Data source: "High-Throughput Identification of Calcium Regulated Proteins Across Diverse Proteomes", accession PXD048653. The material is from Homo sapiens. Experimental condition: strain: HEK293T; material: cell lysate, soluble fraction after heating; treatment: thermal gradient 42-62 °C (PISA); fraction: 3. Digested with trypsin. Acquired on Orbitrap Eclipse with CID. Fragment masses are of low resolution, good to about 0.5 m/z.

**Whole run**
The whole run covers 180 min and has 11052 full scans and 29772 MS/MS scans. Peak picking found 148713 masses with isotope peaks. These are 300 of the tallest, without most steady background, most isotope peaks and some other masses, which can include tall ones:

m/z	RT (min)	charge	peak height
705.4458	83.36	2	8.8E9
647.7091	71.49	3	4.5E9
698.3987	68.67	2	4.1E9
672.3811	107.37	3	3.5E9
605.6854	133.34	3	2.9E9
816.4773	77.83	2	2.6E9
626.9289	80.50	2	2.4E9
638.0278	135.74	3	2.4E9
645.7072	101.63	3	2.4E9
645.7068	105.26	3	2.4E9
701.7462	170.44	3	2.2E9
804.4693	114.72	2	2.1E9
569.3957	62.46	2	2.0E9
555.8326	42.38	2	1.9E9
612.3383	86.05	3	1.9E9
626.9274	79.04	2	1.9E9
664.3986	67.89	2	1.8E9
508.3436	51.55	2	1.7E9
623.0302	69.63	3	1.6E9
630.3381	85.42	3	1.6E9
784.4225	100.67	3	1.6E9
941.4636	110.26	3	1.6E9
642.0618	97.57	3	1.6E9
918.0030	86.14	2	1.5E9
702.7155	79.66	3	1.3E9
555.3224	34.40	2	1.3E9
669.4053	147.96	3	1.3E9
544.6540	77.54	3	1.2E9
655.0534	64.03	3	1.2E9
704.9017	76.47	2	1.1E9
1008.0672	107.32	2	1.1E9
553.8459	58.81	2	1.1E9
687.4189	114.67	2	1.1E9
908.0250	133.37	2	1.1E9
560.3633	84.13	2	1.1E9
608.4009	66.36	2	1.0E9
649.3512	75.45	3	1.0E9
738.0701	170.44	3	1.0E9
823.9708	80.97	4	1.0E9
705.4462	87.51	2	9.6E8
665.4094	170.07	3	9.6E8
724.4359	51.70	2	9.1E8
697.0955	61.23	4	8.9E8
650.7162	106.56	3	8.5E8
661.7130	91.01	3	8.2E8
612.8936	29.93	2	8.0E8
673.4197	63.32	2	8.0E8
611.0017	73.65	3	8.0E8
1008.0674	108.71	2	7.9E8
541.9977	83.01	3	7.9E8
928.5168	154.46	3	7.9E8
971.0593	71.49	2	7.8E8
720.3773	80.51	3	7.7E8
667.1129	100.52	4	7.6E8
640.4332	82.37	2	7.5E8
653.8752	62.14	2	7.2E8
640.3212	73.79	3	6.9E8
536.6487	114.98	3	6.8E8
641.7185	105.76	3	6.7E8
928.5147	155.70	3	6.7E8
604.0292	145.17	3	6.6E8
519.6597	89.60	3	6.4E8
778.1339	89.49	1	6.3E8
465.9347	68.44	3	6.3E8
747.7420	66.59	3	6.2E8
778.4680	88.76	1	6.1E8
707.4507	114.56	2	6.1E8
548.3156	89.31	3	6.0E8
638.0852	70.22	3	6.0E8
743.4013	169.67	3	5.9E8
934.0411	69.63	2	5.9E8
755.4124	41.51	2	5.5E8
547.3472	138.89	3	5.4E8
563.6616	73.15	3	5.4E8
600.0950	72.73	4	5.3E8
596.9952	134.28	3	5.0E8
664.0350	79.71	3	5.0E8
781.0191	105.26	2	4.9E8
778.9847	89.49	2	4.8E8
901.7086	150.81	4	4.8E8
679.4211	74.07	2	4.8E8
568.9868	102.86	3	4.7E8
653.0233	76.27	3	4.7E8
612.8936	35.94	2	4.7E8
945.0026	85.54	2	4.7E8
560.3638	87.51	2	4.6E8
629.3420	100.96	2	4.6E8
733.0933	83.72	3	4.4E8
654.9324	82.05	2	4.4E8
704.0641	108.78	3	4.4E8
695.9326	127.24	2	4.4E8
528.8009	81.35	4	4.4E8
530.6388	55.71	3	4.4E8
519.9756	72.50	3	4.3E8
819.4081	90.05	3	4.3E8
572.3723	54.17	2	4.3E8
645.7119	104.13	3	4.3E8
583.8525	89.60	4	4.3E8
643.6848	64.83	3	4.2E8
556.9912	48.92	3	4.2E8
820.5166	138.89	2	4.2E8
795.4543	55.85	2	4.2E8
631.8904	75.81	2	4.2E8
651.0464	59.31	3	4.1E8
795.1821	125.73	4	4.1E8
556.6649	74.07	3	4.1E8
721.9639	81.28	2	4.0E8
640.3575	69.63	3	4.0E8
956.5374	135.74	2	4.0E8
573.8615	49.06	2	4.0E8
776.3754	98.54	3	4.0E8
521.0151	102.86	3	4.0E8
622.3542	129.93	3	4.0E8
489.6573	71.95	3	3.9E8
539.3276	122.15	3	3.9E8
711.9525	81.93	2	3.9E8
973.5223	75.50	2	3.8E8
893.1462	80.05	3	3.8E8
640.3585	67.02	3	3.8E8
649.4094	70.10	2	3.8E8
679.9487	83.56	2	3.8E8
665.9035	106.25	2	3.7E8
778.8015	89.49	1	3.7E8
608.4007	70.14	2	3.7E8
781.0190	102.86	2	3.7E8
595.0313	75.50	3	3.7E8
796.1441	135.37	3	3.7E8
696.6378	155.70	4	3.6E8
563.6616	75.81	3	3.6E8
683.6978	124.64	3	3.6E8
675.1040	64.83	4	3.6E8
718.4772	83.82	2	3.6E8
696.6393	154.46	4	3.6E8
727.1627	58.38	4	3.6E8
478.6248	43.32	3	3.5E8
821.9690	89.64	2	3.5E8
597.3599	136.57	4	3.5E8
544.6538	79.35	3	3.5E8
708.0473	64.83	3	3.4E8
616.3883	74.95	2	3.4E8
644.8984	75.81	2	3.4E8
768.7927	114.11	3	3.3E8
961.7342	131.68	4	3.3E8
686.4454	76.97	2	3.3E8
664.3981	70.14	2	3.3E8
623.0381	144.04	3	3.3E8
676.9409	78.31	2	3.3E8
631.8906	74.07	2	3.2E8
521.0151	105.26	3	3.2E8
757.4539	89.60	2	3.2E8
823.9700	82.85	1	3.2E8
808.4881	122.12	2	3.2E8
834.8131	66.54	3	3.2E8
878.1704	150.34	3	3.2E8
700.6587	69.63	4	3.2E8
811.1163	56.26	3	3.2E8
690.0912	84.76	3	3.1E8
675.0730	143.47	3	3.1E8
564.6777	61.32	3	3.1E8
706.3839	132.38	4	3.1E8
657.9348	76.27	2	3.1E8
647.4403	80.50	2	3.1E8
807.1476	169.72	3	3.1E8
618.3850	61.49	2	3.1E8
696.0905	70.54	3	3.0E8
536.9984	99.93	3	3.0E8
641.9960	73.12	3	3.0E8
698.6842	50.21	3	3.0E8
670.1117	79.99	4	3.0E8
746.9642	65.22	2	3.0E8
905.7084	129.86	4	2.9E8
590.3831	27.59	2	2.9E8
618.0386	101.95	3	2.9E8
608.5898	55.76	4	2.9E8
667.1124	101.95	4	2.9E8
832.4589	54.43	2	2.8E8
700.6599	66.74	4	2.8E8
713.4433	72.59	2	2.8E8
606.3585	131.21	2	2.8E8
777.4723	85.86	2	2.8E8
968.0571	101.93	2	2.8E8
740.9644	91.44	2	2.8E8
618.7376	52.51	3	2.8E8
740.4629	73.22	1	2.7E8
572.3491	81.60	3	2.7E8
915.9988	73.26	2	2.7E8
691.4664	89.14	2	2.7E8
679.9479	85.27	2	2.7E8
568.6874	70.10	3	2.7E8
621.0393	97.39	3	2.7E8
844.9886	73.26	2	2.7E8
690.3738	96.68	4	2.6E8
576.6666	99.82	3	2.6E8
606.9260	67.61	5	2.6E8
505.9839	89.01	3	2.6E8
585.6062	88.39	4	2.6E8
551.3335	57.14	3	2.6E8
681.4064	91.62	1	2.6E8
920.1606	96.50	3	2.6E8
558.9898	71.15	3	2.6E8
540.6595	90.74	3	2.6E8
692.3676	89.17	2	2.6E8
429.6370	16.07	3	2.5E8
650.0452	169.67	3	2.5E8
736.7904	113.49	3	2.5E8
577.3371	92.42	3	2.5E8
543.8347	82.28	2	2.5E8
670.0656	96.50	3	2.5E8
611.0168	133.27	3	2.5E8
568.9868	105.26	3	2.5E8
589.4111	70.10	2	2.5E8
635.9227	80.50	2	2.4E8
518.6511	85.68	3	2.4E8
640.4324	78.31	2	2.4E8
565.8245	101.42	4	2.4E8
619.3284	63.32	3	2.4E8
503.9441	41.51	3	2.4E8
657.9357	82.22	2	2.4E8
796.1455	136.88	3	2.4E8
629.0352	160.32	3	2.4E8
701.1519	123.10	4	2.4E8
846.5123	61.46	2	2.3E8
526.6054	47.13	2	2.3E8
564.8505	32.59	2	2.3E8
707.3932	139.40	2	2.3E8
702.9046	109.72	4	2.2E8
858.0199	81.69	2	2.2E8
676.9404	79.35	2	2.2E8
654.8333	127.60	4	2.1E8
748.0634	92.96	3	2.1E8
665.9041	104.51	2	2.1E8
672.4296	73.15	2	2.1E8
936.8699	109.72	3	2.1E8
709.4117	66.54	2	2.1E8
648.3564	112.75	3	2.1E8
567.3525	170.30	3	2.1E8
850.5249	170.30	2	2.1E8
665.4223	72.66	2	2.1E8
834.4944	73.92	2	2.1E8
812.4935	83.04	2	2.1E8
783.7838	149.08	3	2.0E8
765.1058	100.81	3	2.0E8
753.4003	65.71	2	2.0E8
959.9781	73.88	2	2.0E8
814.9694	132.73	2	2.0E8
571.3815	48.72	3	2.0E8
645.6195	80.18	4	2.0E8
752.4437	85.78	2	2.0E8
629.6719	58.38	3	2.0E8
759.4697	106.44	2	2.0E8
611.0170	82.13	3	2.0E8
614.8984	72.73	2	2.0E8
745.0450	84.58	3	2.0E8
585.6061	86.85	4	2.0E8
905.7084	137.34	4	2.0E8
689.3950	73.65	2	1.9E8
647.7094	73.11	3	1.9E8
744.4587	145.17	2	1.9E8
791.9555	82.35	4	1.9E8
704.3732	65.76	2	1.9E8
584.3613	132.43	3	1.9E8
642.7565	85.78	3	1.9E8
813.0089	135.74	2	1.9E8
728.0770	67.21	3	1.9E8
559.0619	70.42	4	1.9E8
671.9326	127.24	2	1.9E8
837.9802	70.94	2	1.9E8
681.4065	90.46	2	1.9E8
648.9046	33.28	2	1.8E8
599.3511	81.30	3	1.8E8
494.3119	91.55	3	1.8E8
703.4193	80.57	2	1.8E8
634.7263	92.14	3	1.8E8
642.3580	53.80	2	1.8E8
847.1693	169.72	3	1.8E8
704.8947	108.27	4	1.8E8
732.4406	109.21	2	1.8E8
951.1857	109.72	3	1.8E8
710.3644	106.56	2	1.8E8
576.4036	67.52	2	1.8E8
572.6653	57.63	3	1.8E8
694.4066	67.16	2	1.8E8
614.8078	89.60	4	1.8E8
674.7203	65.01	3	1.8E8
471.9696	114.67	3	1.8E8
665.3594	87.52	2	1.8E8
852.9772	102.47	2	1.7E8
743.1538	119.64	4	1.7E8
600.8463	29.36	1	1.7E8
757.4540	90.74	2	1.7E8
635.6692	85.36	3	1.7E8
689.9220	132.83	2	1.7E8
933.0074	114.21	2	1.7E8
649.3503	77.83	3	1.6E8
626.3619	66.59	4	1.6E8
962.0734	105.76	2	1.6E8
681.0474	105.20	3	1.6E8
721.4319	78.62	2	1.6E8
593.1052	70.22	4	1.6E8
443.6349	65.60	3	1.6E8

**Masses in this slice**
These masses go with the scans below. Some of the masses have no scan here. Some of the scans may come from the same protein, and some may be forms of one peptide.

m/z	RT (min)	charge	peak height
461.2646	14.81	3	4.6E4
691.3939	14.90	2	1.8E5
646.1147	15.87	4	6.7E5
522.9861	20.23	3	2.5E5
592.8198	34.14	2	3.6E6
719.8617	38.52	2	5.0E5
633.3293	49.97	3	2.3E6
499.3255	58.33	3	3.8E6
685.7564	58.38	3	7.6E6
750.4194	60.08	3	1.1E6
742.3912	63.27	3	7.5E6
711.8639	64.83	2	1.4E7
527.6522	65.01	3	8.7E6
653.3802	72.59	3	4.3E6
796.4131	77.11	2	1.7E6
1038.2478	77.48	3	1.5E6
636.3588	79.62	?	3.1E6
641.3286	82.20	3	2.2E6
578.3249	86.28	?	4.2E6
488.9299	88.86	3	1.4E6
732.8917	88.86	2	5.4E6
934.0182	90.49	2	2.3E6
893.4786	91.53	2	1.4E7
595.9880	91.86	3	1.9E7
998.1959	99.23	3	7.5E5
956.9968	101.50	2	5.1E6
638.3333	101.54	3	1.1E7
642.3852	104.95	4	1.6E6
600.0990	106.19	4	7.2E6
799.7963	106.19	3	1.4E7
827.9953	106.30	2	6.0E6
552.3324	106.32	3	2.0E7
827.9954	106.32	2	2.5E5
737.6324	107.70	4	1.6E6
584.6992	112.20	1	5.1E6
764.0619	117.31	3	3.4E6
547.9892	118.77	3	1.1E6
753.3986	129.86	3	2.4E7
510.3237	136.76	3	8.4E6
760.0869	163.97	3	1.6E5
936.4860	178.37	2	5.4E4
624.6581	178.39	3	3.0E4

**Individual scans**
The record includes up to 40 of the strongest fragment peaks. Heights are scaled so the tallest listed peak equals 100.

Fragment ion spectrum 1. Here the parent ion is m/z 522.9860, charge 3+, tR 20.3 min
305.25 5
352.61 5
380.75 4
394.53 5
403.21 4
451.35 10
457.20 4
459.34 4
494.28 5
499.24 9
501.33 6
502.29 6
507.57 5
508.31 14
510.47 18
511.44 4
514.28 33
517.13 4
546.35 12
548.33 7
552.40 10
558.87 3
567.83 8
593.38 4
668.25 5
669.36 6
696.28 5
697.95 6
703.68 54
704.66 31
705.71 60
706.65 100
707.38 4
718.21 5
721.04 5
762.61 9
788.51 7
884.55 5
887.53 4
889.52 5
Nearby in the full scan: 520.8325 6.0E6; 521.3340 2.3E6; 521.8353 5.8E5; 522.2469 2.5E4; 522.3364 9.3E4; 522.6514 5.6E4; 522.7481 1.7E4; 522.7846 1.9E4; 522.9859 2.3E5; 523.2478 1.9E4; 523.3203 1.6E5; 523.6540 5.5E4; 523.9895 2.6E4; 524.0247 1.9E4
First choice: [TMTpro]-QDRTPLTK[TMTpro]
Match confidence: almost certain, 99%
Protein: AP-3 complex subunit beta-1 (AP3B1, O00203)
Ions assigned:
451.35 y1
552.40 y2
762.61 y4
510.47 y6++
567.83 y7++
548.33 b2
403.21 b4++
508.31 b6++
884.55 b5-H2O
499.24 b6-H2O++

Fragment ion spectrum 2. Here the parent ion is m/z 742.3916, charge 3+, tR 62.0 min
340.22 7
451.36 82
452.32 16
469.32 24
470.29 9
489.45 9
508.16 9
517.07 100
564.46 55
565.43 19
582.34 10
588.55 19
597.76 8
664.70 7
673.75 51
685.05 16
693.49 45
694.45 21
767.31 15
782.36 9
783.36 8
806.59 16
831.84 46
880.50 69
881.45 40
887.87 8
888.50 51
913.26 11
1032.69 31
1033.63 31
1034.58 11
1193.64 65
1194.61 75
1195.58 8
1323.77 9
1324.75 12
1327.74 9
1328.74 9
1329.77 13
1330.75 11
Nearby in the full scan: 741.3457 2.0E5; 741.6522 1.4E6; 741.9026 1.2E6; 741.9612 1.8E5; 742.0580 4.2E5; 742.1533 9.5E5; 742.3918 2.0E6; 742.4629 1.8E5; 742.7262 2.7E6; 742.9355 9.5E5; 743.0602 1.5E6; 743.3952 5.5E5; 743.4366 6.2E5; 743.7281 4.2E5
First choice: [TMTpro]-SQAC[Carbamidomethyl]EPSEPEIEIK[TMTpro]
Match confidence: highly likely, 90%
Protein: DNA (cytosine-5)-methyltransferase 1 (DNMT1, P26358)
Ions assigned:
451.36 y1
564.46 y2
693.49 y3
806.59 y4
1032.69 y6
517.07 y6++
673.75 y9++
880.50 b5
489.45 b6++
1193.64 b8
597.76 b8++
767.31 b11++
831.84 b12++
887.87 b13++
664.70 y9-H2O++
588.55 b8-H2O++
452.32 y1 isotope
565.43 y2 isotope
694.45 y3 isotope
881.45 b5 isotope

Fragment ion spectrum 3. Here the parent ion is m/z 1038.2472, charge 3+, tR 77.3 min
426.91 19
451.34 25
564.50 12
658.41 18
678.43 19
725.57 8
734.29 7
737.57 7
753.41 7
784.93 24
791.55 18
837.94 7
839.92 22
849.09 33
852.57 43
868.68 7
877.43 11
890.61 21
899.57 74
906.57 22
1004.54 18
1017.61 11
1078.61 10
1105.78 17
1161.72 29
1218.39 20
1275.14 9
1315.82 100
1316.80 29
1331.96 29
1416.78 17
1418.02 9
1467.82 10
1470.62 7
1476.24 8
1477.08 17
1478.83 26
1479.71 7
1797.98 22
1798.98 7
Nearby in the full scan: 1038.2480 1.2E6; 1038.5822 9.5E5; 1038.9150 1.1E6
First choice: [TMTpro]-K[TMTpro]DPESSGSATQTPLAQDINIK[TMTpro]
Match confidence: almost certain, 99%
Protein: Mastermind-like protein 1 (MAML1, Q92585)
Ions assigned:
451.34 y1
564.50 y2
678.43 y3
791.55 y4
906.57 y5
1105.78 y7
1315.82 y9
658.41 y9++
1416.78 y10
737.57 b1
852.57 b2
426.91 b2++
1078.61 b4
1467.82 b9
734.29 b9++
784.93 b10++
849.09 b11++
1797.98 b12
899.57 b12++
1004.54 b14++
1161.72 b17++
1218.39 b18++
1275.14 b19++
1331.96 b20++
1017.61 y6-NH3
725.57 b9-H2O++
839.92 b11-H2O++
890.61 b12-H2O++
1316.80 y9 isotope
1798.98 b12 isotope

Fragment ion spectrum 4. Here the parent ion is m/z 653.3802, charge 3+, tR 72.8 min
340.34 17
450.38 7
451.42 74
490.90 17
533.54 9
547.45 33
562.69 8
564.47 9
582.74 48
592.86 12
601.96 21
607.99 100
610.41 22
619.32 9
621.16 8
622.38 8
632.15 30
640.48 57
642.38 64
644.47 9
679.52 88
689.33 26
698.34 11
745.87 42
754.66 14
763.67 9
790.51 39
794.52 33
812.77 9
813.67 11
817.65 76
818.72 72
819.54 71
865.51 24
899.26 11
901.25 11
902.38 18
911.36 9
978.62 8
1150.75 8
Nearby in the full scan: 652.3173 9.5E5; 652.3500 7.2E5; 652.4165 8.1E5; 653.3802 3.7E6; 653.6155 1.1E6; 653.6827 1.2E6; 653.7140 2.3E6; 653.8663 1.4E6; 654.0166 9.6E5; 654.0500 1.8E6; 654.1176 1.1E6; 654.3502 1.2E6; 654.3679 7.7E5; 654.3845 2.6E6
First choice: AAEK[TMTpro]LYLADPMK[TMTpro]
Match confidence: almost certain, 99%
Protein: Signal recognition particle 9 kDa protein (SRP9, P49458)
Ions assigned:
451.42 y1
679.52 y3
340.34 y3++
794.52 y4
865.51 y5
978.62 y6
817.65 b5
490.90 b6++
547.45 b7++
582.74 b8++
640.48 b9++
689.33 b10++
754.66 b11++
564.47 y2-H2O

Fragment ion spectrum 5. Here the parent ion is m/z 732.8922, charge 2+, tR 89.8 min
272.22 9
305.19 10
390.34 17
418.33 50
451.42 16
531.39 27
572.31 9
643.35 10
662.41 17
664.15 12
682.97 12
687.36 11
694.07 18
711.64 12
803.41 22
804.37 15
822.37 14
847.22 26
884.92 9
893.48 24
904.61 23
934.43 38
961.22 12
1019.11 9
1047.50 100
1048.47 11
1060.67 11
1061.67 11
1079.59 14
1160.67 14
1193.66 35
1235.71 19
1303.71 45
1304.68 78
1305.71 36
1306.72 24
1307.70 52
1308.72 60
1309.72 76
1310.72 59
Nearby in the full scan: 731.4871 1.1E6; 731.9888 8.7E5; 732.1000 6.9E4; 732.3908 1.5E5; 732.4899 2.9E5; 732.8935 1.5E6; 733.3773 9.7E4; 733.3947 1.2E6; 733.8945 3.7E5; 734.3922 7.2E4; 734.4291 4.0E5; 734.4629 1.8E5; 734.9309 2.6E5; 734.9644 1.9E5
First choice: [TMTpro]-IIMC[Carbamidomethyl]AWNPR
Match confidence: almost certain, 99%
Protein: Thymidylate synthase (TYMS, P04818)
Ions assigned:
272.22 y2
572.31 y4
643.35 y5
803.41 y6
934.43 y7
1047.50 y8
418.33 b1
531.39 b2
662.41 b3
822.37 b4
893.48 b5
1079.59 b6
1193.66 b7
1061.67 b6-H2O
390.34 a1
1048.47 y8 isotope

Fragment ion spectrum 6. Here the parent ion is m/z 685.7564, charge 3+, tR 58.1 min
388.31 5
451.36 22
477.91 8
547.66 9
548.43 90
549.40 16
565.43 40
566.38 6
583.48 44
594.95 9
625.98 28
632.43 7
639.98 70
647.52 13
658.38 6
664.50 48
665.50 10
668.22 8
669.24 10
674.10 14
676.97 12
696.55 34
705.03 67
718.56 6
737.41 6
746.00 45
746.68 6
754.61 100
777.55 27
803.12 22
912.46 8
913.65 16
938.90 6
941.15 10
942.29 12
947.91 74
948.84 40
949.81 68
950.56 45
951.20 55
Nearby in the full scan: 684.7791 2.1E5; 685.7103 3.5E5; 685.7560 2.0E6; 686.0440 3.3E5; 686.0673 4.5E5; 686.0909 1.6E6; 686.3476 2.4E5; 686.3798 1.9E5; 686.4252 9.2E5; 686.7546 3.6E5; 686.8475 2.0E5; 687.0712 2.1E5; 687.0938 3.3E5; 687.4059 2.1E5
First choice: [TMTpro]-K[TMTpro]C[Carbamidomethyl]GPNILVNK[TMTpro]
Match confidence: almost certain, 99%
Protein: Elongation factor-like GTPase 1 (EFL1, Q7Z2Z2)
Ions assigned:
451.36 y1
565.43 y2
664.50 y3
777.55 y4
477.91 b3++
583.48 b5++
639.98 b6++
696.55 b7++
746.00 b8++
803.12 b9++
647.52 y3-NH3
566.38 y2 isotope
665.50 y3 isotope

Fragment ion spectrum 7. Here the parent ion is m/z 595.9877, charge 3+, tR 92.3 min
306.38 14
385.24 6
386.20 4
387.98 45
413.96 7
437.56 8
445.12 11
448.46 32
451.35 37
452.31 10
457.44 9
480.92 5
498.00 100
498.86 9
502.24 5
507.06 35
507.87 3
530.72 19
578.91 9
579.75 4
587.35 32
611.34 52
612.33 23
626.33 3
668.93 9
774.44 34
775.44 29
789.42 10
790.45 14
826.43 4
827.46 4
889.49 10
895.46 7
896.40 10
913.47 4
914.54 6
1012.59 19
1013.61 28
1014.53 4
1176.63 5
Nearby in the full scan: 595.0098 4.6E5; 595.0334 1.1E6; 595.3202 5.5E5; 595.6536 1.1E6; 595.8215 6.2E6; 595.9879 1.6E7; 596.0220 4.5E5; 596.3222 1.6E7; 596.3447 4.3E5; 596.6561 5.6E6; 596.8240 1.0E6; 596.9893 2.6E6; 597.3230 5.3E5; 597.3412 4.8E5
First choice: [TMTpro]-LTC[Carbamidomethyl]FSVYC[Carbamidomethyl]K[TMTpro]
Match confidence: almost certain, 99%
Protein: DNA (cytosine-5)-methyltransferase 1 (DNMT1, P26358)
Ions assigned:
451.35 y1
611.34 y2
306.38 y2++
774.44 y3
387.98 y3++
437.56 y4++
480.92 y5++
826.43 b4
413.96 b4++
913.47 b5
457.44 b5++
1012.59 b6
507.06 b6++
895.46 b5-H2O
448.46 b5-H2O++
498.00 b6-H2O++
452.31 y1 isotope
612.33 y2 isotope

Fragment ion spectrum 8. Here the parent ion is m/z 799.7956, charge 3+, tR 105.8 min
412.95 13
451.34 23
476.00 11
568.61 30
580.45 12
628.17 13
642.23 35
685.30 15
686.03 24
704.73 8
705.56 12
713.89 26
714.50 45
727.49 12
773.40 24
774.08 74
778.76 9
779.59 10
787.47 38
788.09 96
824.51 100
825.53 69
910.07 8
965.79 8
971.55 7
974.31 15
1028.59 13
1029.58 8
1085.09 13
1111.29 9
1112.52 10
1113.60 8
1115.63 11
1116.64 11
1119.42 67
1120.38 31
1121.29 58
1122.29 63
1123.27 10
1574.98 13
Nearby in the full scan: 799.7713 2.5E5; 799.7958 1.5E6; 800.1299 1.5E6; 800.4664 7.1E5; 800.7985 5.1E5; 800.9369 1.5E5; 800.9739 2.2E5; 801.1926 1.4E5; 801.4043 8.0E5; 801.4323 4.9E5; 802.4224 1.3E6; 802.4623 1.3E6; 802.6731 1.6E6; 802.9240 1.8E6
First choice: [TMTpro]-K[TMTpro]NVGQFSGFPFEK[TMTpro]
Match confidence: almost certain, 99%
Protein: Protein DEK (DEK, P35659)
Ions assigned:
451.34 y1
580.45 y2
727.49 y3
824.51 y4
412.95 y4++
971.55 y5
1028.59 y6
1115.63 y7
774.08 y11++
476.00 b3++
568.61 b5++
642.23 b6++
685.30 b7++
713.89 b8++
787.47 b9++
974.31 b12++
704.73 b8-H2O++
778.76 b9-H2O++
825.53 y4 isotope
1029.58 y6 isotope

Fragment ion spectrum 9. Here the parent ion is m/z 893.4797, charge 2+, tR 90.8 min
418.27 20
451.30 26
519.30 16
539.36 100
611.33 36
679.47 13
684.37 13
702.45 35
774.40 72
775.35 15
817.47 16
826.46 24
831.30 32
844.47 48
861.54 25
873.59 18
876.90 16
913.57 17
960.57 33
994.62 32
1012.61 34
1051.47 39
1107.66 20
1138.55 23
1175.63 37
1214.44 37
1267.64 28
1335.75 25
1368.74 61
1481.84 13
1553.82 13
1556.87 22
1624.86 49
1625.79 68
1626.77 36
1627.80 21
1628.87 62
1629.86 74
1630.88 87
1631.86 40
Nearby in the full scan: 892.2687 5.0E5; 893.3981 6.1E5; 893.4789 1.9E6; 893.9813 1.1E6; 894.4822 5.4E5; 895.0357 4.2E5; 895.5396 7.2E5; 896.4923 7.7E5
Same neutral mass as scan 7, in a different charge state, but 2 min earlier. Shared peaks include scan 7's b4, b5, b6, y1, y2 and y3.
First choice: [TMTpro]-LTC[Carbamidomethyl]FSVYC[Carbamidomethyl]K[TMTpro]
Match confidence: almost certain, 99%
Protein: DNA (cytosine-5)-methyltransferase 1 (DNMT1, P26358)
Ions assigned:
451.30 y1
611.33 y2
774.40 y3
873.59 y4
960.57 y5
1107.66 y6
1267.64 y7
1368.74 y8
418.27 b1
519.30 b2
679.47 b3
826.46 b4
913.57 b5
1012.61 b6
1175.63 b7
1335.75 b8
994.62 b6-H2O
775.35 y3 isotope

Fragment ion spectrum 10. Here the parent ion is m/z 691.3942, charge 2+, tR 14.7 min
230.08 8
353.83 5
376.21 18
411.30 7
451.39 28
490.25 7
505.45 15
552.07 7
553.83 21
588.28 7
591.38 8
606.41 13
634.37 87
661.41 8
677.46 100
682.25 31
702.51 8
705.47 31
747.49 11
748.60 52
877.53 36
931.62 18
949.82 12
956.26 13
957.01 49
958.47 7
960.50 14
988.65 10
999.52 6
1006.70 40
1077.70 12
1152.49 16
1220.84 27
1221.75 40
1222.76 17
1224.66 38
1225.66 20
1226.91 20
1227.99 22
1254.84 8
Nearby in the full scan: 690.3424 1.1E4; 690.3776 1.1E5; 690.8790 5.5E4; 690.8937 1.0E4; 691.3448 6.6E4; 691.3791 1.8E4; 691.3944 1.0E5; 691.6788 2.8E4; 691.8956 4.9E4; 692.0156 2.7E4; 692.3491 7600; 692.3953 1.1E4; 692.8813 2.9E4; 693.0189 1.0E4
First choice: [TMTpro]-AEEAPEK[TMTpro]
Match confidence: almost certain, 99%
Protein: Serine/threonine-protein phosphatase 1 regulatory subunit 10 (PPP1R10, Q96QC0) (or a close relative)
Ions assigned:
451.39 y1
677.46 y3
748.60 y4
877.53 y5
1006.70 y6
376.21 b1
505.45 b2
634.37 b3
705.47 b4
931.62 b6
988.65 y6-H2O
606.41 a3
682.25 precursor-H2O++

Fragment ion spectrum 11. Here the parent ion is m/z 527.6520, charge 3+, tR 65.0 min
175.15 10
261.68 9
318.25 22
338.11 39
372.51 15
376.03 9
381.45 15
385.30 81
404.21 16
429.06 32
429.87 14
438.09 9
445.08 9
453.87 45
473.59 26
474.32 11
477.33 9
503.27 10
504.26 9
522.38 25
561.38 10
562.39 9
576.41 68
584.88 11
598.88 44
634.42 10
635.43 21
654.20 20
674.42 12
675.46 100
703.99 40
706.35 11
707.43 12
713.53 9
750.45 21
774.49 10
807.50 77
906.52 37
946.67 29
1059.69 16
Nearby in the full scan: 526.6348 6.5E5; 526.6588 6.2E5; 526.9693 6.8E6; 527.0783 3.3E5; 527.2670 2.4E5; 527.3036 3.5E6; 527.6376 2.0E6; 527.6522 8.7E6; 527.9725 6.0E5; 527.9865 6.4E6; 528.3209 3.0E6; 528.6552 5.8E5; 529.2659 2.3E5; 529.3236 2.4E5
First choice: [TMTpro]-ATVVVGDLHPLR
Match confidence: almost certain, 99%
Protein: Ribosome biogenesis protein SLX9 homolog (SLX9, Q9NSI2)
Ions assigned:
175.15 y1
385.30 y3
522.38 y4
261.68 y4++
635.43 y5
318.25 y5++
750.45 y6
376.03 y6++
807.50 y7
404.21 y7++
906.52 y8
453.87 y8++
503.27 y9++
477.33 b2
576.41 b3
675.46 b4
774.49 b5
946.67 b7
1059.69 b8
598.88 b9++
703.99 b11++

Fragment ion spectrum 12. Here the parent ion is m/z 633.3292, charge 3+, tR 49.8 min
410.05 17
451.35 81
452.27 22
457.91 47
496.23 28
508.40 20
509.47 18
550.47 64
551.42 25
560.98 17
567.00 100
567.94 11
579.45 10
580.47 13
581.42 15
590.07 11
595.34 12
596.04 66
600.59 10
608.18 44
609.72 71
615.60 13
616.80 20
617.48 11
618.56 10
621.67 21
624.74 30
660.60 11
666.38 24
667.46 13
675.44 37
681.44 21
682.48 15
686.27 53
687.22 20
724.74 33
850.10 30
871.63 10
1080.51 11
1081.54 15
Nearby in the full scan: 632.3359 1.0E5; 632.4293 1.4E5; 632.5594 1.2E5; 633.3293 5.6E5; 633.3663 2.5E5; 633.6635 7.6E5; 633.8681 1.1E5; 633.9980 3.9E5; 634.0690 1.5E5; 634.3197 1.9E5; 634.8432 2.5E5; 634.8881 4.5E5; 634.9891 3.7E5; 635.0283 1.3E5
First choice: [Acetyl]-ASPDDPLRADHMVK[TMTpro]
Match confidence: more likely than not, 65%
Protein: Isoform B of Ectodysplasin-A receptor-associated adapter protein (EDARADD, Q8WWZ3-2), if the peptide is right
Ions assigned:
451.35 y1
550.47 y2
681.44 y3
410.05 y4++
686.27 y9++
457.91 y9+++
496.23 y10+++
567.00 y12+++
596.04 y13+++
1080.51 b10
609.72 b11++
724.74 b13++
452.27 y1 isotope
551.42 y2 isotope

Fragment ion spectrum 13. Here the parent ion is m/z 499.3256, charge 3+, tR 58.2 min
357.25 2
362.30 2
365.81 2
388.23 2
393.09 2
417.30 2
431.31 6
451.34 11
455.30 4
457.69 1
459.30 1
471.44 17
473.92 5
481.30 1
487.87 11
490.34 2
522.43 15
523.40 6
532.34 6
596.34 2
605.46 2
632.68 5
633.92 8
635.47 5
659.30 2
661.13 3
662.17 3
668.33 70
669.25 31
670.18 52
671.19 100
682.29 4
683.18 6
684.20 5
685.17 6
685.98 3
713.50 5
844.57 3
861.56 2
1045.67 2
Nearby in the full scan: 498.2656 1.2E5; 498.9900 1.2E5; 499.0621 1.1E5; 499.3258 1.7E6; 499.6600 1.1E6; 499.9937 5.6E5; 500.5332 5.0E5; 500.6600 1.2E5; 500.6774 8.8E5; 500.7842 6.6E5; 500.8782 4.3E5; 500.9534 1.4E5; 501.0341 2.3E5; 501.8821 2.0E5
First choice: [TMTpro]-RIVGMIAK[TMTpro]
Match confidence: highly likely, 90%
Protein: AP-3 complex subunit beta-1 (AP3B1, O00203)
Ions assigned:
451.34 y1
522.43 y2
635.47 y3
861.56 b5
431.31 b5++
487.87 b6++
1045.67 b7
713.50 b4-NH3
844.57 b5-NH3

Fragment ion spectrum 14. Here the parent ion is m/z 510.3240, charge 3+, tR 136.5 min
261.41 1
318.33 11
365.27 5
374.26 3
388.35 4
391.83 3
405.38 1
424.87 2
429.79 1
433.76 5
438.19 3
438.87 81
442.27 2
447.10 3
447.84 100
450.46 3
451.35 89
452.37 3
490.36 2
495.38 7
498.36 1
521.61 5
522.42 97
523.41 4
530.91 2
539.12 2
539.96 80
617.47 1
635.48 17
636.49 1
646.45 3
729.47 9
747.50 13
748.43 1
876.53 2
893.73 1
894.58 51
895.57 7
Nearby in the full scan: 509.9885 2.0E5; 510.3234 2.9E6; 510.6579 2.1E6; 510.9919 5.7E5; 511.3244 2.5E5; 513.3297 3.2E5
First choice: [TMTpro]-VLETFLAK[TMTpro]
Match confidence: almost certain, 98%
Protein: E3 ubiquitin/ISG15 ligase TRIM25 (TRIM25, Q14258)
Ions assigned:
451.35 y1
522.42 y2
635.48 y3
318.33 y3++
391.83 y4++
646.45 b3
747.50 b4
374.26 b4++
894.58 b5
447.84 b5++
539.96 b7++
729.47 b4-H2O
365.27 b4-H2O++
876.53 b5-H2O
438.87 b5-H2O++
495.38 b6-H2O++
452.37 y1 isotope
523.41 y2 isotope
636.49 y3 isotope
748.43 b4 isotope
895.57 b5 isotope

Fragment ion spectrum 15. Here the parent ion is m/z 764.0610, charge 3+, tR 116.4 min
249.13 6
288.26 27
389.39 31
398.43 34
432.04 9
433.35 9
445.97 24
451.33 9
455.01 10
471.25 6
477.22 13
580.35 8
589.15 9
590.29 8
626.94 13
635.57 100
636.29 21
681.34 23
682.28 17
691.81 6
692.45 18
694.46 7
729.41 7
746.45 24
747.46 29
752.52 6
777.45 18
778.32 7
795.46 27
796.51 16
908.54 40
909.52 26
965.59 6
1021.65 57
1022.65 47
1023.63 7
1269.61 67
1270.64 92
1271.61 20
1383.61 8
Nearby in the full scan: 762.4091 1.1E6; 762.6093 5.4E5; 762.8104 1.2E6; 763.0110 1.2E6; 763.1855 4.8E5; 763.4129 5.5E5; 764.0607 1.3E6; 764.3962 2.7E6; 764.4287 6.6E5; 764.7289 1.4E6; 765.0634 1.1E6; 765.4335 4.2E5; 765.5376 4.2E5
First choice: [TMTpro]-QFNTLIPW[Dioxidation]C[Carbamidomethyl]LPHTGNR
Match confidence: about even, 40%
Protein: DNA (cytosine-5)-methyltransferase 1 (DNMT1, P26358), if the peptide is right
Ions assigned:
681.34 y6
1269.61 y10
635.57 y10++
691.81 y11++
433.35 b1
580.35 b2
694.46 b3
795.46 b4
908.54 b5
455.01 b5++
1021.65 b6
777.45 b4-H2O or y7-NH3
796.51 b4 isotope
909.52 b5 isotope
1022.65 b6 isotope

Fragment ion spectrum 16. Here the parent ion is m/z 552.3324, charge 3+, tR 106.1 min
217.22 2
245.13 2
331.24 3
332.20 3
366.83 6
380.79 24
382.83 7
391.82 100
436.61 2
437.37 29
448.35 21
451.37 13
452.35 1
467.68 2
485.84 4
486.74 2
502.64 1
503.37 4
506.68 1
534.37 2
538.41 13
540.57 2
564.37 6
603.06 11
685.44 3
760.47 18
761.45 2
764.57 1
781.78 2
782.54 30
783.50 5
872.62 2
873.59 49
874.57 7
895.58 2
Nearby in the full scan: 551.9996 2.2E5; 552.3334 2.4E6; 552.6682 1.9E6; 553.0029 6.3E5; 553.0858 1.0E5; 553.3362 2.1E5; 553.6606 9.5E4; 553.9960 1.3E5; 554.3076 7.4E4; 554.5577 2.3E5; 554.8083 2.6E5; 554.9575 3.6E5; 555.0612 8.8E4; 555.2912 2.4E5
First choice: [TMTpro]-MQPVLPFSK[TMTpro]
Match confidence: almost certain, 99%
Protein: Spastin (SPAST, Q9UBP0)
Ions assigned:
451.37 y1
538.41 y2
685.44 y3
782.54 y4
391.82 y4++
895.58 y5
448.35 y5++
564.37 b2
331.24 b3++
760.47 b4
380.79 b4++
873.59 b5
437.37 b5++
485.84 b6++
603.06 b8++
382.83 y4-H2O++
452.35 y1 isotope
761.45 b4 isotope
783.50 y4 isotope
874.57 b5 isotope

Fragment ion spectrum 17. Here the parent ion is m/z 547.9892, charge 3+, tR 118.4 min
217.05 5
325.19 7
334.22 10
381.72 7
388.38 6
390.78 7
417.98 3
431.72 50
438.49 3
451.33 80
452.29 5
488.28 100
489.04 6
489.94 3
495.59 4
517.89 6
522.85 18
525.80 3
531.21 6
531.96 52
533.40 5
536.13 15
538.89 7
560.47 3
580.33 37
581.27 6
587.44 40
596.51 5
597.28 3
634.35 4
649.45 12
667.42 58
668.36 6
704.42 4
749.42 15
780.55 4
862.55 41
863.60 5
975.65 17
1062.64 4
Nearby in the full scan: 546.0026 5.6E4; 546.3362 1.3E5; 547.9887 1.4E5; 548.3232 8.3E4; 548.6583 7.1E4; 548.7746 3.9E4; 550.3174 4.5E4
First choice: [TMTpro]-SLEDLLSEK[TMTpro]
Match confidence: almost certain, 99%
Protein: Microtubule-associated tumor suppressor 1 (MTUS1, Q9ULD2)
Ions assigned:
451.33 y1
580.33 y2
667.42 y3
334.22 y3++
780.55 y4
390.78 y4++
634.35 b3
749.42 b4
862.55 b5
431.72 b5++
975.65 b6
488.28 b6++
1062.64 b7
531.96 b7++
596.51 b8++
649.45 y3-H2O
381.72 y4-H2O++
560.47 y7-H2O++
522.85 b7-H2O++
587.44 b8-H2O++
452.29 y1 isotope
581.27 y2 isotope
668.36 y3 isotope
863.60 b5 isotope

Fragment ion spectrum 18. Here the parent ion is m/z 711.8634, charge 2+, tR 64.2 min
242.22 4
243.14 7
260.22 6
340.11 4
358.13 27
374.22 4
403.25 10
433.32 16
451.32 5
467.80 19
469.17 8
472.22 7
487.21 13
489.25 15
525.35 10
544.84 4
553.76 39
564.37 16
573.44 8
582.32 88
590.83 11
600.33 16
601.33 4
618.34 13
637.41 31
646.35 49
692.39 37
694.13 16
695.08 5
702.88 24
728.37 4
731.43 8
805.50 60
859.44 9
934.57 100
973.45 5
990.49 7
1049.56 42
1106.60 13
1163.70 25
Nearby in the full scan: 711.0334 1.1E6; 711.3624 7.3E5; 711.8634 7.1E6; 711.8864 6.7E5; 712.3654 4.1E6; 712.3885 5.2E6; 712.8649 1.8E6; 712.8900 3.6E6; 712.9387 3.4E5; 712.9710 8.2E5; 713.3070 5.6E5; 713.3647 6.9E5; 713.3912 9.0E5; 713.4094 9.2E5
First choice: [TMTpro]-QMQLEDGGQL
Match confidence: almost certain, 99%
Protein: Ribosome biogenesis protein SLX9 homolog (SLX9, Q9NSI2)
Ions assigned:
260.22 y2
374.22 y4
489.25 y5
618.34 y6
731.43 y7
859.44 y8
990.49 y9
433.32 b1
564.37 b2
692.39 b3
805.50 b4
934.57 b5
1049.56 b6
1106.60 b7
1163.70 b8
242.22 y2-H2O
243.14 y2-NH3
472.22 y5-NH3
600.33 y6-H2O
973.45 y9-NH3
702.88 precursor-H2O++

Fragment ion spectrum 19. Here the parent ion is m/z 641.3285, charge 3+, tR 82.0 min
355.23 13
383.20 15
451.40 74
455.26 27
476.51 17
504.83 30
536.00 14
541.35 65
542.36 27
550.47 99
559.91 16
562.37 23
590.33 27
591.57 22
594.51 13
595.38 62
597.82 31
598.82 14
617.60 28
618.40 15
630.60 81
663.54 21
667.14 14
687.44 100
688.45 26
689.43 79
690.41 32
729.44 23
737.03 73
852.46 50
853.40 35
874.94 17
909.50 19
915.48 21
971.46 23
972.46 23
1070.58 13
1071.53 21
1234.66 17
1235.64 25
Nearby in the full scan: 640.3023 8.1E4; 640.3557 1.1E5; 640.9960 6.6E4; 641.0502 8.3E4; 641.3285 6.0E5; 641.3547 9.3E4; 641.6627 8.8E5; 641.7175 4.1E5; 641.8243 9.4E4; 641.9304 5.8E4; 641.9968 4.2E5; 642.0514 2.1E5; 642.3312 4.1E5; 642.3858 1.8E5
First choice: none found

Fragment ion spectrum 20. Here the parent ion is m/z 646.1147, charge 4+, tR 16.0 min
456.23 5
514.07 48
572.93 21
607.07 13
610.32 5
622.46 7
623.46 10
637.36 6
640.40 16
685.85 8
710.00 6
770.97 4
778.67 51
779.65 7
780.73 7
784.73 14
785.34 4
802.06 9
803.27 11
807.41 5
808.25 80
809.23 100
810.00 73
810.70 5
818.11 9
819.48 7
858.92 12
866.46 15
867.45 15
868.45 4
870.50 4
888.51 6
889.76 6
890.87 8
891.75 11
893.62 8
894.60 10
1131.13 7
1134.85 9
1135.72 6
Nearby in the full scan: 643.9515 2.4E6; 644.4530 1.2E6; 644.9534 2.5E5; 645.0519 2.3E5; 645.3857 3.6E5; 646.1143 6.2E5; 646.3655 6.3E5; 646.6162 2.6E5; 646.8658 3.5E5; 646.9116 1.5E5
First choice: [TMTpro]-SK[TMTpro]SDGEAK[TMTpro]PEPSPSPR
Match confidence: highly likely, 90%
Protein: DNA (cytosine-5)-methyltransferase 1 (DNMT1, P26358)
Ions assigned:
456.23 y4
640.40 y6
866.46 y8
685.85 y10++
778.67 y12++
514.07 b4++
607.07 b6++
858.92 b8++
572.93 b8+++
803.27 b15+++
622.46 y6-H2O
623.46 y6-NH3
870.50 y14-H2O++
893.62 b3-H2O
894.60 b3-NH3

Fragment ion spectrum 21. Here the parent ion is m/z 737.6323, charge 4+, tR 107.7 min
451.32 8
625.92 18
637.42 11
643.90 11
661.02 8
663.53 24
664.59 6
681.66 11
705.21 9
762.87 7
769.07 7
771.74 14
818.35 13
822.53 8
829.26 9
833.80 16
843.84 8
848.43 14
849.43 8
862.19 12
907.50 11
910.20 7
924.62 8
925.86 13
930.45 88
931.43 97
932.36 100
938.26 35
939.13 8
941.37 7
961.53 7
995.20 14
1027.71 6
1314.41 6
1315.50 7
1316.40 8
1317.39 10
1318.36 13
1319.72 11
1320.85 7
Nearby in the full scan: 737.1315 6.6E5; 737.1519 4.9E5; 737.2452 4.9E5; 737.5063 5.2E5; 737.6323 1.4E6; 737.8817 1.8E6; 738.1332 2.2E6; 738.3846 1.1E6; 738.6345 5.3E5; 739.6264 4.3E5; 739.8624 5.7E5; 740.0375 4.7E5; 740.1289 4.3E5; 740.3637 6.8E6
First choice: none found

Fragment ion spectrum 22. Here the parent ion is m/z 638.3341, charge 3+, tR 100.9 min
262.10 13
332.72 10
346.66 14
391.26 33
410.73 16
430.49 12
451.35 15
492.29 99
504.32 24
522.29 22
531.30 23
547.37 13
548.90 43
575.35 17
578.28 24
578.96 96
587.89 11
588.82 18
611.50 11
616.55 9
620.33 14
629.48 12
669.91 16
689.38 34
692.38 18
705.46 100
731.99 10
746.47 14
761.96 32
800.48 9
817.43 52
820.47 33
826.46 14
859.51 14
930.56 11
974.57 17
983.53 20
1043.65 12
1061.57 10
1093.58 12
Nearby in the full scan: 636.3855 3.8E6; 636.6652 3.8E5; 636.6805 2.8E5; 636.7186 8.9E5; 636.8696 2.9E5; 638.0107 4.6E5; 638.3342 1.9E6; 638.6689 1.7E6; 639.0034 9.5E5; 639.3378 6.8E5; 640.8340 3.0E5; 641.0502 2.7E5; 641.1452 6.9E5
First choice: [TMTpro]-C[Carbamidomethyl]GGIQYLQNAIESR
Match confidence: almost certain, 99%
Protein: Unconventional myosin-VI (MYO6, Q9UM54)
Ions assigned:
262.10 y2
391.26 y3
504.32 y4
575.35 y5
689.38 y6
817.43 y7
930.56 y8
1093.58 y9
547.37 y9++
611.50 y10++
522.29 b2
692.38 b4
820.47 b5
983.53 b6
492.29 b6++
548.90 b7++
669.91 b9++
705.46 b10++
761.96 b11++
826.46 b12++

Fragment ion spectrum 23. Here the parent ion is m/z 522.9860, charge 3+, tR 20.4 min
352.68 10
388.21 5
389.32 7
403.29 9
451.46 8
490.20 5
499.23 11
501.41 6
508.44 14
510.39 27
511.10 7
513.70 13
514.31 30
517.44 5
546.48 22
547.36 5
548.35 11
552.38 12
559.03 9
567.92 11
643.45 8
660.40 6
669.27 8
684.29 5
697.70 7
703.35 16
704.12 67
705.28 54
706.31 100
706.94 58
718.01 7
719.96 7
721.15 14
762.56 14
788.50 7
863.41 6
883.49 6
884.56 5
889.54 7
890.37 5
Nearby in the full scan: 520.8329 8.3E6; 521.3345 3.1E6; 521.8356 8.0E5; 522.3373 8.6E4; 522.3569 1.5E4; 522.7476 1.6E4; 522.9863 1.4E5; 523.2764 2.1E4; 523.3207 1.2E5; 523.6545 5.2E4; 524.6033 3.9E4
The same precursor as scan 1 and at about the same time. The peaks in common include scan 1's b2, b4++, b6++, y1, y2, y4, y6++ and y7++.
First choice: [TMTpro]-QDRTPLTK[TMTpro]
Match confidence: almost certain, 99%
Protein: AP-3 complex subunit beta-1 (AP3B1, O00203)
Ions assigned:
451.46 y1
552.38 y2
762.56 y4
510.39 y6++
567.92 y7++
548.35 b2
352.68 b3++
403.29 b4++
508.44 b6++
501.41 y6-H2O++
788.50 b4-NH3
559.03 b7++ or y7-H2O++

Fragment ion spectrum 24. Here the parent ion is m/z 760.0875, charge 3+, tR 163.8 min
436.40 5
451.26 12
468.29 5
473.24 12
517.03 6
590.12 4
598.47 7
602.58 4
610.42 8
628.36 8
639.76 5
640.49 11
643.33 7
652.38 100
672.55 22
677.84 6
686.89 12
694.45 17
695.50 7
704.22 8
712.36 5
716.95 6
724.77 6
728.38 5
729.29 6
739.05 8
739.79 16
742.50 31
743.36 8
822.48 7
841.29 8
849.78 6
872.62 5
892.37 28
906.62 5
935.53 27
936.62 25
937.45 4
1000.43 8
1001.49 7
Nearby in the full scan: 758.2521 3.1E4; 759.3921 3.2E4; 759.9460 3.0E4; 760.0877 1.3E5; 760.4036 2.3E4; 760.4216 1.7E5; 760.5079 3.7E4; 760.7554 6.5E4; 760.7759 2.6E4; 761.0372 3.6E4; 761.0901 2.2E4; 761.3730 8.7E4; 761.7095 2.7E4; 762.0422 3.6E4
First choice: [TMTpro]-SPIGYLPFVEIC[Carbamidomethyl]M[Oxidation]K[TMTpro]
Match confidence: almost certain, 99%
Protein: Vacuolar protein sorting-associated protein 16 homolog (VPS16, Q9H269)
Ions assigned:
451.26 y1
598.47 y2
1000.43 y5
672.55 y8++
822.48 b5
935.53 b6

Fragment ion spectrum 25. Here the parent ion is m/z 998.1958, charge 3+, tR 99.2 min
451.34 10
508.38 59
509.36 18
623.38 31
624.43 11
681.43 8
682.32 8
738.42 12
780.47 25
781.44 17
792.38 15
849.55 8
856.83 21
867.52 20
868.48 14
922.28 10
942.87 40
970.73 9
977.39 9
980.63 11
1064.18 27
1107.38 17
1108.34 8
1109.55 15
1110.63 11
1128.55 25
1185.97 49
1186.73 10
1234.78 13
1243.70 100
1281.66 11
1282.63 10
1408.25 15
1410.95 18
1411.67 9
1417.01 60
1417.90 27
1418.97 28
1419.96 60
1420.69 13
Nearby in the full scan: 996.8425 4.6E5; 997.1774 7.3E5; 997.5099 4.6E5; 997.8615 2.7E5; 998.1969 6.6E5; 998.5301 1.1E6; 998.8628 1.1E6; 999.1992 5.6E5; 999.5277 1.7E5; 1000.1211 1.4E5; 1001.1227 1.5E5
First choice: [TMTpro]-TQFVSPWK[TMTpro]EGDELEDN[Deamidated]GK[TMTpro]
Match confidence: almost certain, 98%
Protein: AP-3 complex subunit beta-1 (AP3B1, O00203)
Ions assigned:
451.34 y1
508.38 y2
623.38 y3
738.42 y4
980.63 y6
1109.55 y7
1281.66 y9
922.28 y11++
1107.38 y14++
681.43 b3
780.47 b4
856.83 b9++
942.87 b11++
1128.55 b14++
1185.97 b15++
849.55 b5-H2O
867.52 b5 or y5
509.36 y2 isotope
624.43 y3 isotope
1110.63 y7 isotope
1282.63 y9 isotope

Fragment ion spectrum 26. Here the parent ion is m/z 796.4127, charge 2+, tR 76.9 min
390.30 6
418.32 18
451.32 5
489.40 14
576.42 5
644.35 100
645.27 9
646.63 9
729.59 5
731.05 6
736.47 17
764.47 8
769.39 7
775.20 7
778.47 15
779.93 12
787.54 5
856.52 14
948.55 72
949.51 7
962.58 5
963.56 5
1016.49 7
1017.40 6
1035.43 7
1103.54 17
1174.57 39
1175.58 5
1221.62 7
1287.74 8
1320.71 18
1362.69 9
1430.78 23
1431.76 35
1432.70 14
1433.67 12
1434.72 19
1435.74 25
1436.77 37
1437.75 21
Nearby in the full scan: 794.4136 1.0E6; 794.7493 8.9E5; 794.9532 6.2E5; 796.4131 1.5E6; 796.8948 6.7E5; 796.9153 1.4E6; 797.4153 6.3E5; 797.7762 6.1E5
First choice: [TMTpro]-LASC[Carbamidomethyl]PDSWVPR
Match confidence: almost certain, 99%
Protein: Histone deacetylase 7 (HDAC7, Q8WUI4)
Ions assigned:
644.35 y5
856.52 y7
1016.49 y8
1103.54 y9
1174.57 y10
418.32 b1
489.40 b2
576.42 b3
736.47 b4
948.55 b6
1035.43 b7
1221.62 b8
1320.71 b9
390.30 a1
787.54 precursor-H2O++
645.27 y5 isotope
949.51 b6 isotope
1175.58 y10 isotope

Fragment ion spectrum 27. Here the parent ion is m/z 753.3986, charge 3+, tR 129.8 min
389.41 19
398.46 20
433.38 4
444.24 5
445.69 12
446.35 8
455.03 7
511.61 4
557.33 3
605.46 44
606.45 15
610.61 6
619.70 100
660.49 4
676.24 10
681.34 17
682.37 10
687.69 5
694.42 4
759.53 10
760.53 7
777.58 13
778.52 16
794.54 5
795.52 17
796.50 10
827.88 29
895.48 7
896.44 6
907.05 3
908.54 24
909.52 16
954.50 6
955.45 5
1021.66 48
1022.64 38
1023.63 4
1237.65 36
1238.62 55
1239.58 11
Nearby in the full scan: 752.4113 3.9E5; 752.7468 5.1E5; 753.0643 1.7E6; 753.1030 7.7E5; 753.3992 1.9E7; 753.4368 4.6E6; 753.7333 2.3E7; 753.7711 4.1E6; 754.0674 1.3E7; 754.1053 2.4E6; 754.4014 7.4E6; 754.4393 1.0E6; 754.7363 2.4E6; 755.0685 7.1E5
First choice: [TMTpro]-QFNTLIPWC[Carbamidomethyl]LPHTGNR
Match confidence: almost certain, 99%
Protein: DNA (cytosine-5)-methyltransferase 1 (DNMT1, P26358)
Ions assigned:
681.34 y6
794.54 y7
954.50 y8
1237.65 y10
619.70 y10++
676.24 y11++
433.38 b1
694.42 b3
795.52 b4
908.54 b5
1021.66 b6
778.52 b4-NH3
777.58 b4-H2O or y7-NH3
682.37 y6 isotope
796.50 b4 isotope
909.52 b5 isotope
1022.64 b6 isotope

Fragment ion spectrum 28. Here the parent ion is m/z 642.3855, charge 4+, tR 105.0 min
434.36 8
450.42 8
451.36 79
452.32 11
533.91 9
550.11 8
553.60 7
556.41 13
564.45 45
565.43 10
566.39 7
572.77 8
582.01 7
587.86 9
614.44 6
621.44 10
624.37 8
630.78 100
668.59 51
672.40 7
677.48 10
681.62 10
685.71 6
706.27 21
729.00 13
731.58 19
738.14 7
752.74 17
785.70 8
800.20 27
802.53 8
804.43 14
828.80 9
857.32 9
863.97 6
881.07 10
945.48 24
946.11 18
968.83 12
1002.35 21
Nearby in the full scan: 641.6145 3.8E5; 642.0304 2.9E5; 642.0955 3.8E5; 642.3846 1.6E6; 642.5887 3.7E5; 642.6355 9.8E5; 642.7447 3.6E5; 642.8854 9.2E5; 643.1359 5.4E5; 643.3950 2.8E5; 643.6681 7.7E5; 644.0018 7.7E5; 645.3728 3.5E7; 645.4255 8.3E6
First choice: [TMTpro]-EPVPLQHGDRITIEILK[TMTpro]
Match confidence: almost certain, 99%
Protein: Deubiquitinating protein VCPIP1 (VCPIP1, Q96JH7)
Ions assigned:
451.36 y1
564.45 y2
677.48 y3
731.58 y10++
800.20 y11++
533.91 y11+++
863.97 y12++
553.60 b7++
582.01 b8++
881.07 b13++
945.48 b14++
1002.35 b15++
668.59 b15+++
434.36 b1 or y1-NH3
452.32 y1 isotope
565.43 y2 isotope

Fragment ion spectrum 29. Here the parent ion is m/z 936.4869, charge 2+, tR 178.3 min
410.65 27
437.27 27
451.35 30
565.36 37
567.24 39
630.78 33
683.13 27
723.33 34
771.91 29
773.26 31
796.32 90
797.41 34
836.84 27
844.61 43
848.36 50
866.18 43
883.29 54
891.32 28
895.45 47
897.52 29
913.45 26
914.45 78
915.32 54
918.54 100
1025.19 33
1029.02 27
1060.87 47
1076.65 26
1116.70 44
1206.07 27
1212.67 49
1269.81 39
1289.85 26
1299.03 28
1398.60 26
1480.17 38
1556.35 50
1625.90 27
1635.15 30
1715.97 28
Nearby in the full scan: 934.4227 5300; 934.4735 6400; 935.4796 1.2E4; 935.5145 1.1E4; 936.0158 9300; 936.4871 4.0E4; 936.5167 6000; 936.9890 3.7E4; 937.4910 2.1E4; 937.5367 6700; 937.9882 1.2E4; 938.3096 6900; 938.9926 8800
First choice: [TMTpro]-NFTETDFDFK[TMTpro]
Match confidence: highly likely, 90%
Protein: Dedicator of cytokinesis protein 3 (DOCK3, Q8IZD9)
Ions assigned:
451.35 y1
1076.65 y6
796.32 b4
897.52 b5
797.41 b4 isotope

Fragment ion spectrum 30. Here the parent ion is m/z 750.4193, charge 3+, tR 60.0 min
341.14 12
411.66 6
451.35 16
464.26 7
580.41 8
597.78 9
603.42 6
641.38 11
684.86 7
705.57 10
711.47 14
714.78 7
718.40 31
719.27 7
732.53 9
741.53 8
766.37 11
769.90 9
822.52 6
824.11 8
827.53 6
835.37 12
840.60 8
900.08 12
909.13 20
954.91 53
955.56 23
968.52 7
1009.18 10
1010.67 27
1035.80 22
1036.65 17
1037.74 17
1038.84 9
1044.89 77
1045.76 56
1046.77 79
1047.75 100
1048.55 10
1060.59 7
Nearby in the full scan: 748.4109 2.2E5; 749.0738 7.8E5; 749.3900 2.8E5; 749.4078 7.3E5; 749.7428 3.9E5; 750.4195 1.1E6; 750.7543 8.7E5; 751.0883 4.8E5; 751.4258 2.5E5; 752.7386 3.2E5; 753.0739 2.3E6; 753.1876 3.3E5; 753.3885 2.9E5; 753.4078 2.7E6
First choice: [TMTpro]-QGIDMK[TMTpro]QEMEK[TMTpro]
Match confidence: almost certain, 99%
Protein: Kinesin-like protein KIF1B (KIF1B, O60333)
Ions assigned:
451.35 y1
580.41 y2
711.47 y3
840.60 y4
968.52 y5
766.37 y7++
824.11 y8++
909.13 y10++
603.42 b3
718.40 b4
641.38 b6++
705.57 b7++
769.90 b8++
835.37 b9++
822.52 y4-H2O
900.08 b10++ or y10-H2O++
719.27 b4 isotope

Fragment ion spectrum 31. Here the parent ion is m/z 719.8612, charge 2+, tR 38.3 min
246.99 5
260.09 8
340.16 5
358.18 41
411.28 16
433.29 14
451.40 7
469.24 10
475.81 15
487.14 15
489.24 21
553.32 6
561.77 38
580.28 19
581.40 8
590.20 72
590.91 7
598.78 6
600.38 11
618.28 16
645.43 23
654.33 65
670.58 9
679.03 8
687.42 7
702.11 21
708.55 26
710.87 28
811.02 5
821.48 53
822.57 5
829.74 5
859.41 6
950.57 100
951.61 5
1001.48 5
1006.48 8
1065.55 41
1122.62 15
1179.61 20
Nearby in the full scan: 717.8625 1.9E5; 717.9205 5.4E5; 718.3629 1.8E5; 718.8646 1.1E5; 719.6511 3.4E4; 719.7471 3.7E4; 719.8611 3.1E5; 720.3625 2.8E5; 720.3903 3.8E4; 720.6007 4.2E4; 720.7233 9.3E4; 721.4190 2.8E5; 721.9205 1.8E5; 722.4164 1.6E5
Relative to scan 18, this peptide measures about 16.00 Da heavier. The peaks in common include scan 18's b1, y2, y5, y6 and y8. Moved by the same mass: scan 18's b2 to 580.28, b3 to 708.55, b4 to 821.48, b5 to 950.57, b6 to 1065.55.
First choice: [TMTpro]-QM[Oxidation]QLEDGGQL
Match confidence: almost certain, 99%
Protein: Ribosome biogenesis protein SLX9 homolog (SLX9, Q9NSI2)
Ions assigned:
260.09 y2
489.24 y5
618.28 y6
859.41 y8
1006.48 y9
433.29 b1
580.28 b2
708.55 b3
821.48 b4
950.57 b5
1065.55 b6
1122.62 b7
1179.61 b8
600.38 y6-H2O
710.87 precursor-H2O++
581.40 b2 isotope
822.57 b4 isotope
951.61 b5 isotope

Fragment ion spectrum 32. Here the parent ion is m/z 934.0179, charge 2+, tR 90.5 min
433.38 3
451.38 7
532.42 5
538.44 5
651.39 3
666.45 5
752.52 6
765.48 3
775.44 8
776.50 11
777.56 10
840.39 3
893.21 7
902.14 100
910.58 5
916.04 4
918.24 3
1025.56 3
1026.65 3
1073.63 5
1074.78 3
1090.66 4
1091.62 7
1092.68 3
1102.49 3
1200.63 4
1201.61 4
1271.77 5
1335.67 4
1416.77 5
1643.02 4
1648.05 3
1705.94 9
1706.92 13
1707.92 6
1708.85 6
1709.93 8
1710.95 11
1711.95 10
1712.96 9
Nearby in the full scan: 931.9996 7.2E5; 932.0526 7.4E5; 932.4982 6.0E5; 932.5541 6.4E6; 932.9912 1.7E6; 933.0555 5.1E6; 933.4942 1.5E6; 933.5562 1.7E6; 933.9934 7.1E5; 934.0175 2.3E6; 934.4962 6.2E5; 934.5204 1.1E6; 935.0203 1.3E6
First choice: [TMTpro]-QVMM[Oxidation]FSATLSK[TMTpro]
Match confidence: about even, 50%
Next best: [TMTpro]-QVM[Oxidation]MFSATLSK[TMTpro] (about even, 40%)
Protein: Spliceosome RNA helicase DDX39B (DDX39B, Q13838)
Ions assigned for the first candidate:
451.38 y1
538.44 y2
651.39 y3
752.52 y4
910.58 y6
1335.67 y9
532.42 b2

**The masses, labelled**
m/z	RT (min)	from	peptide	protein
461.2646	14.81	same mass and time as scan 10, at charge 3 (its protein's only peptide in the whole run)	[TMTpro]-AEEAPEK[TMTpro]	PPP1R10 (or a close relative) (rests on one peptide)
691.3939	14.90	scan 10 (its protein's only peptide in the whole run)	[TMTpro]-AEEAPEK[TMTpro]	PPP1R10 (or a close relative) (rests on one peptide)
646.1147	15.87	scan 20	[TMTpro]-SK[TMTpro]SDGEAK[TMTpro]PEPSPSPR	DNMT1
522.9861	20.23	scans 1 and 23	[TMTpro]-QDRTPLTK[TMTpro]	AP3B1
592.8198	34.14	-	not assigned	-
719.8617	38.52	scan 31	[TMTpro]-QM[Oxidation]QLEDGGQL	SLX9
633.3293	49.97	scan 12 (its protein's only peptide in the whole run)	[Acetyl]-ASPDDPLRADHMVK[TMTpro] (uncertain)	EDARADD, if the peptide is right (rests on one peptide)
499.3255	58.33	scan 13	[TMTpro]-RIVGMIAK[TMTpro]	AP3B1
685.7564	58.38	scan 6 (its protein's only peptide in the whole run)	[TMTpro]-K[TMTpro]C[Carbamidomethyl]GPNILVNK[TMTpro]	EFL1 (rests on one peptide)
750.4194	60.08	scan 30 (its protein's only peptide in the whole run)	[TMTpro]-QGIDMK[TMTpro]QEMEK[TMTpro]	KIF1B (rests on one peptide)
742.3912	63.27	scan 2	[TMTpro]-SQAC[Carbamidomethyl]EPSEPEIEIK[TMTpro]	DNMT1
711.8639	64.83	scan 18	[TMTpro]-QMQLEDGGQL	SLX9
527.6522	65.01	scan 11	[TMTpro]-ATVVVGDLHPLR	SLX9
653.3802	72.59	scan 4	AAEK[TMTpro]LYLADPMK[TMTpro]	SRP9
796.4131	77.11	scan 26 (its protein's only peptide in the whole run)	[TMTpro]-LASC[Carbamidomethyl]PDSWVPR	HDAC7 (rests on one peptide)
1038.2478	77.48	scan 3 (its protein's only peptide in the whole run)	[TMTpro]-K[TMTpro]DPESSGSATQTPLAQDINIK[TMTpro]	MAML1 (rests on one peptide)
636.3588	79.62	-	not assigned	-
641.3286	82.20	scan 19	not assigned	-
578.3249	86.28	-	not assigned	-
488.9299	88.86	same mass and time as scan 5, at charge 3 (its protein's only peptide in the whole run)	[TMTpro]-IIMC[Carbamidomethyl]AWNPR	TYMS (rests on one peptide)
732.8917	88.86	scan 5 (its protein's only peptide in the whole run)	[TMTpro]-IIMC[Carbamidomethyl]AWNPR	TYMS (rests on one peptide)
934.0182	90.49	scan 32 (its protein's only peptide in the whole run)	[TMTpro]-QVMM[Oxidation]FSATLSK[TMTpro] (site uncertain)	DDX39B (rests on one peptide)
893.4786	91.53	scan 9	[TMTpro]-LTC[Carbamidomethyl]FSVYC[Carbamidomethyl]K[TMTpro]	DNMT1
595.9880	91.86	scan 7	[TMTpro]-LTC[Carbamidomethyl]FSVYC[Carbamidomethyl]K[TMTpro]	DNMT1
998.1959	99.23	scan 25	[TMTpro]-TQFVSPWK[TMTpro]EGDELEDN[Deamidated]GK[TMTpro]	AP3B1
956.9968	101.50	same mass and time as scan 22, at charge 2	[TMTpro]-C[Carbamidomethyl]GGIQYLQNAIESR	MYO6
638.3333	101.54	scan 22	[TMTpro]-C[Carbamidomethyl]GGIQYLQNAIESR	MYO6
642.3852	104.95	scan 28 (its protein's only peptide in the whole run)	[TMTpro]-EPVPLQHGDRITIEILK[TMTpro]	VCPIP1 (rests on one peptide)
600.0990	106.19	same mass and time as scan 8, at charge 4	[TMTpro]-K[TMTpro]NVGQFSGFPFEK[TMTpro]	DEK
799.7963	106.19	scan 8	[TMTpro]-K[TMTpro]NVGQFSGFPFEK[TMTpro]	DEK
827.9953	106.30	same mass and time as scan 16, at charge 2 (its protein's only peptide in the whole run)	[TMTpro]-MQPVLPFSK[TMTpro]	SPAST (rests on one peptide)
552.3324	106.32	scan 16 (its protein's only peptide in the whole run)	[TMTpro]-MQPVLPFSK[TMTpro]	SPAST (rests on one peptide)
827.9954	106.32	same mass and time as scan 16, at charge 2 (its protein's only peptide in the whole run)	[TMTpro]-MQPVLPFSK[TMTpro]	SPAST (rests on one peptide)
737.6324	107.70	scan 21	not assigned	-
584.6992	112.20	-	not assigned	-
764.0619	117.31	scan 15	[TMTpro]-QFNTLIPW[Dioxidation]C[Carbamidomethyl]LPHTGNR (only a guess)	DNMT1, if the peptide is right
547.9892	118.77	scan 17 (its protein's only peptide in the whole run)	[TMTpro]-SLEDLLSEK[TMTpro]	MTUS1 (rests on one peptide)
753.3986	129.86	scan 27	[TMTpro]-QFNTLIPWC[Carbamidomethyl]LPHTGNR	DNMT1
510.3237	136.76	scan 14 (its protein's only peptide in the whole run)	[TMTpro]-VLETFLAK[TMTpro]	TRIM25 (rests on one peptide)
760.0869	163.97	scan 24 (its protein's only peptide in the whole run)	[TMTpro]-SPIGYLPFVEIC[Carbamidomethyl]M[Oxidation]K[TMTpro]	VPS16 (rests on one peptide)
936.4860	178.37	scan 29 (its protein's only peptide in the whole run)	[TMTpro]-NFTETDFDFK[TMTpro]	DOCK3 (rests on one peptide)
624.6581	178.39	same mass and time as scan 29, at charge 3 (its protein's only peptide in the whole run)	[TMTpro]-NFTETDFDFK[TMTpro]	DOCK3 (rests on one peptide)

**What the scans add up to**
- Scans 1, 13, 23 and 25: 3 peptides of AP-3 complex subunit beta-1 (AP3B1, O00203). These scans cover residues 65-72, 254-271 and 807-814 of its 1094 residues.
- Scans 2, 7, 9, 20 and 27: 4 peptides of DNA (cytosine-5)-methyltransferase 1 (DNMT1, P26358). These scans cover residues 141-156, 407-415, 1122-1135 and 1491-1506 of its 1616 residues. Scan 15 may belong here too.
- Scans 11, 18 and 31: 2 peptides of Ribosome biogenesis protein SLX9 homolog (SLX9, Q9NSI2). These scans cover residues 137-148 and 221-230 of its 230 residues.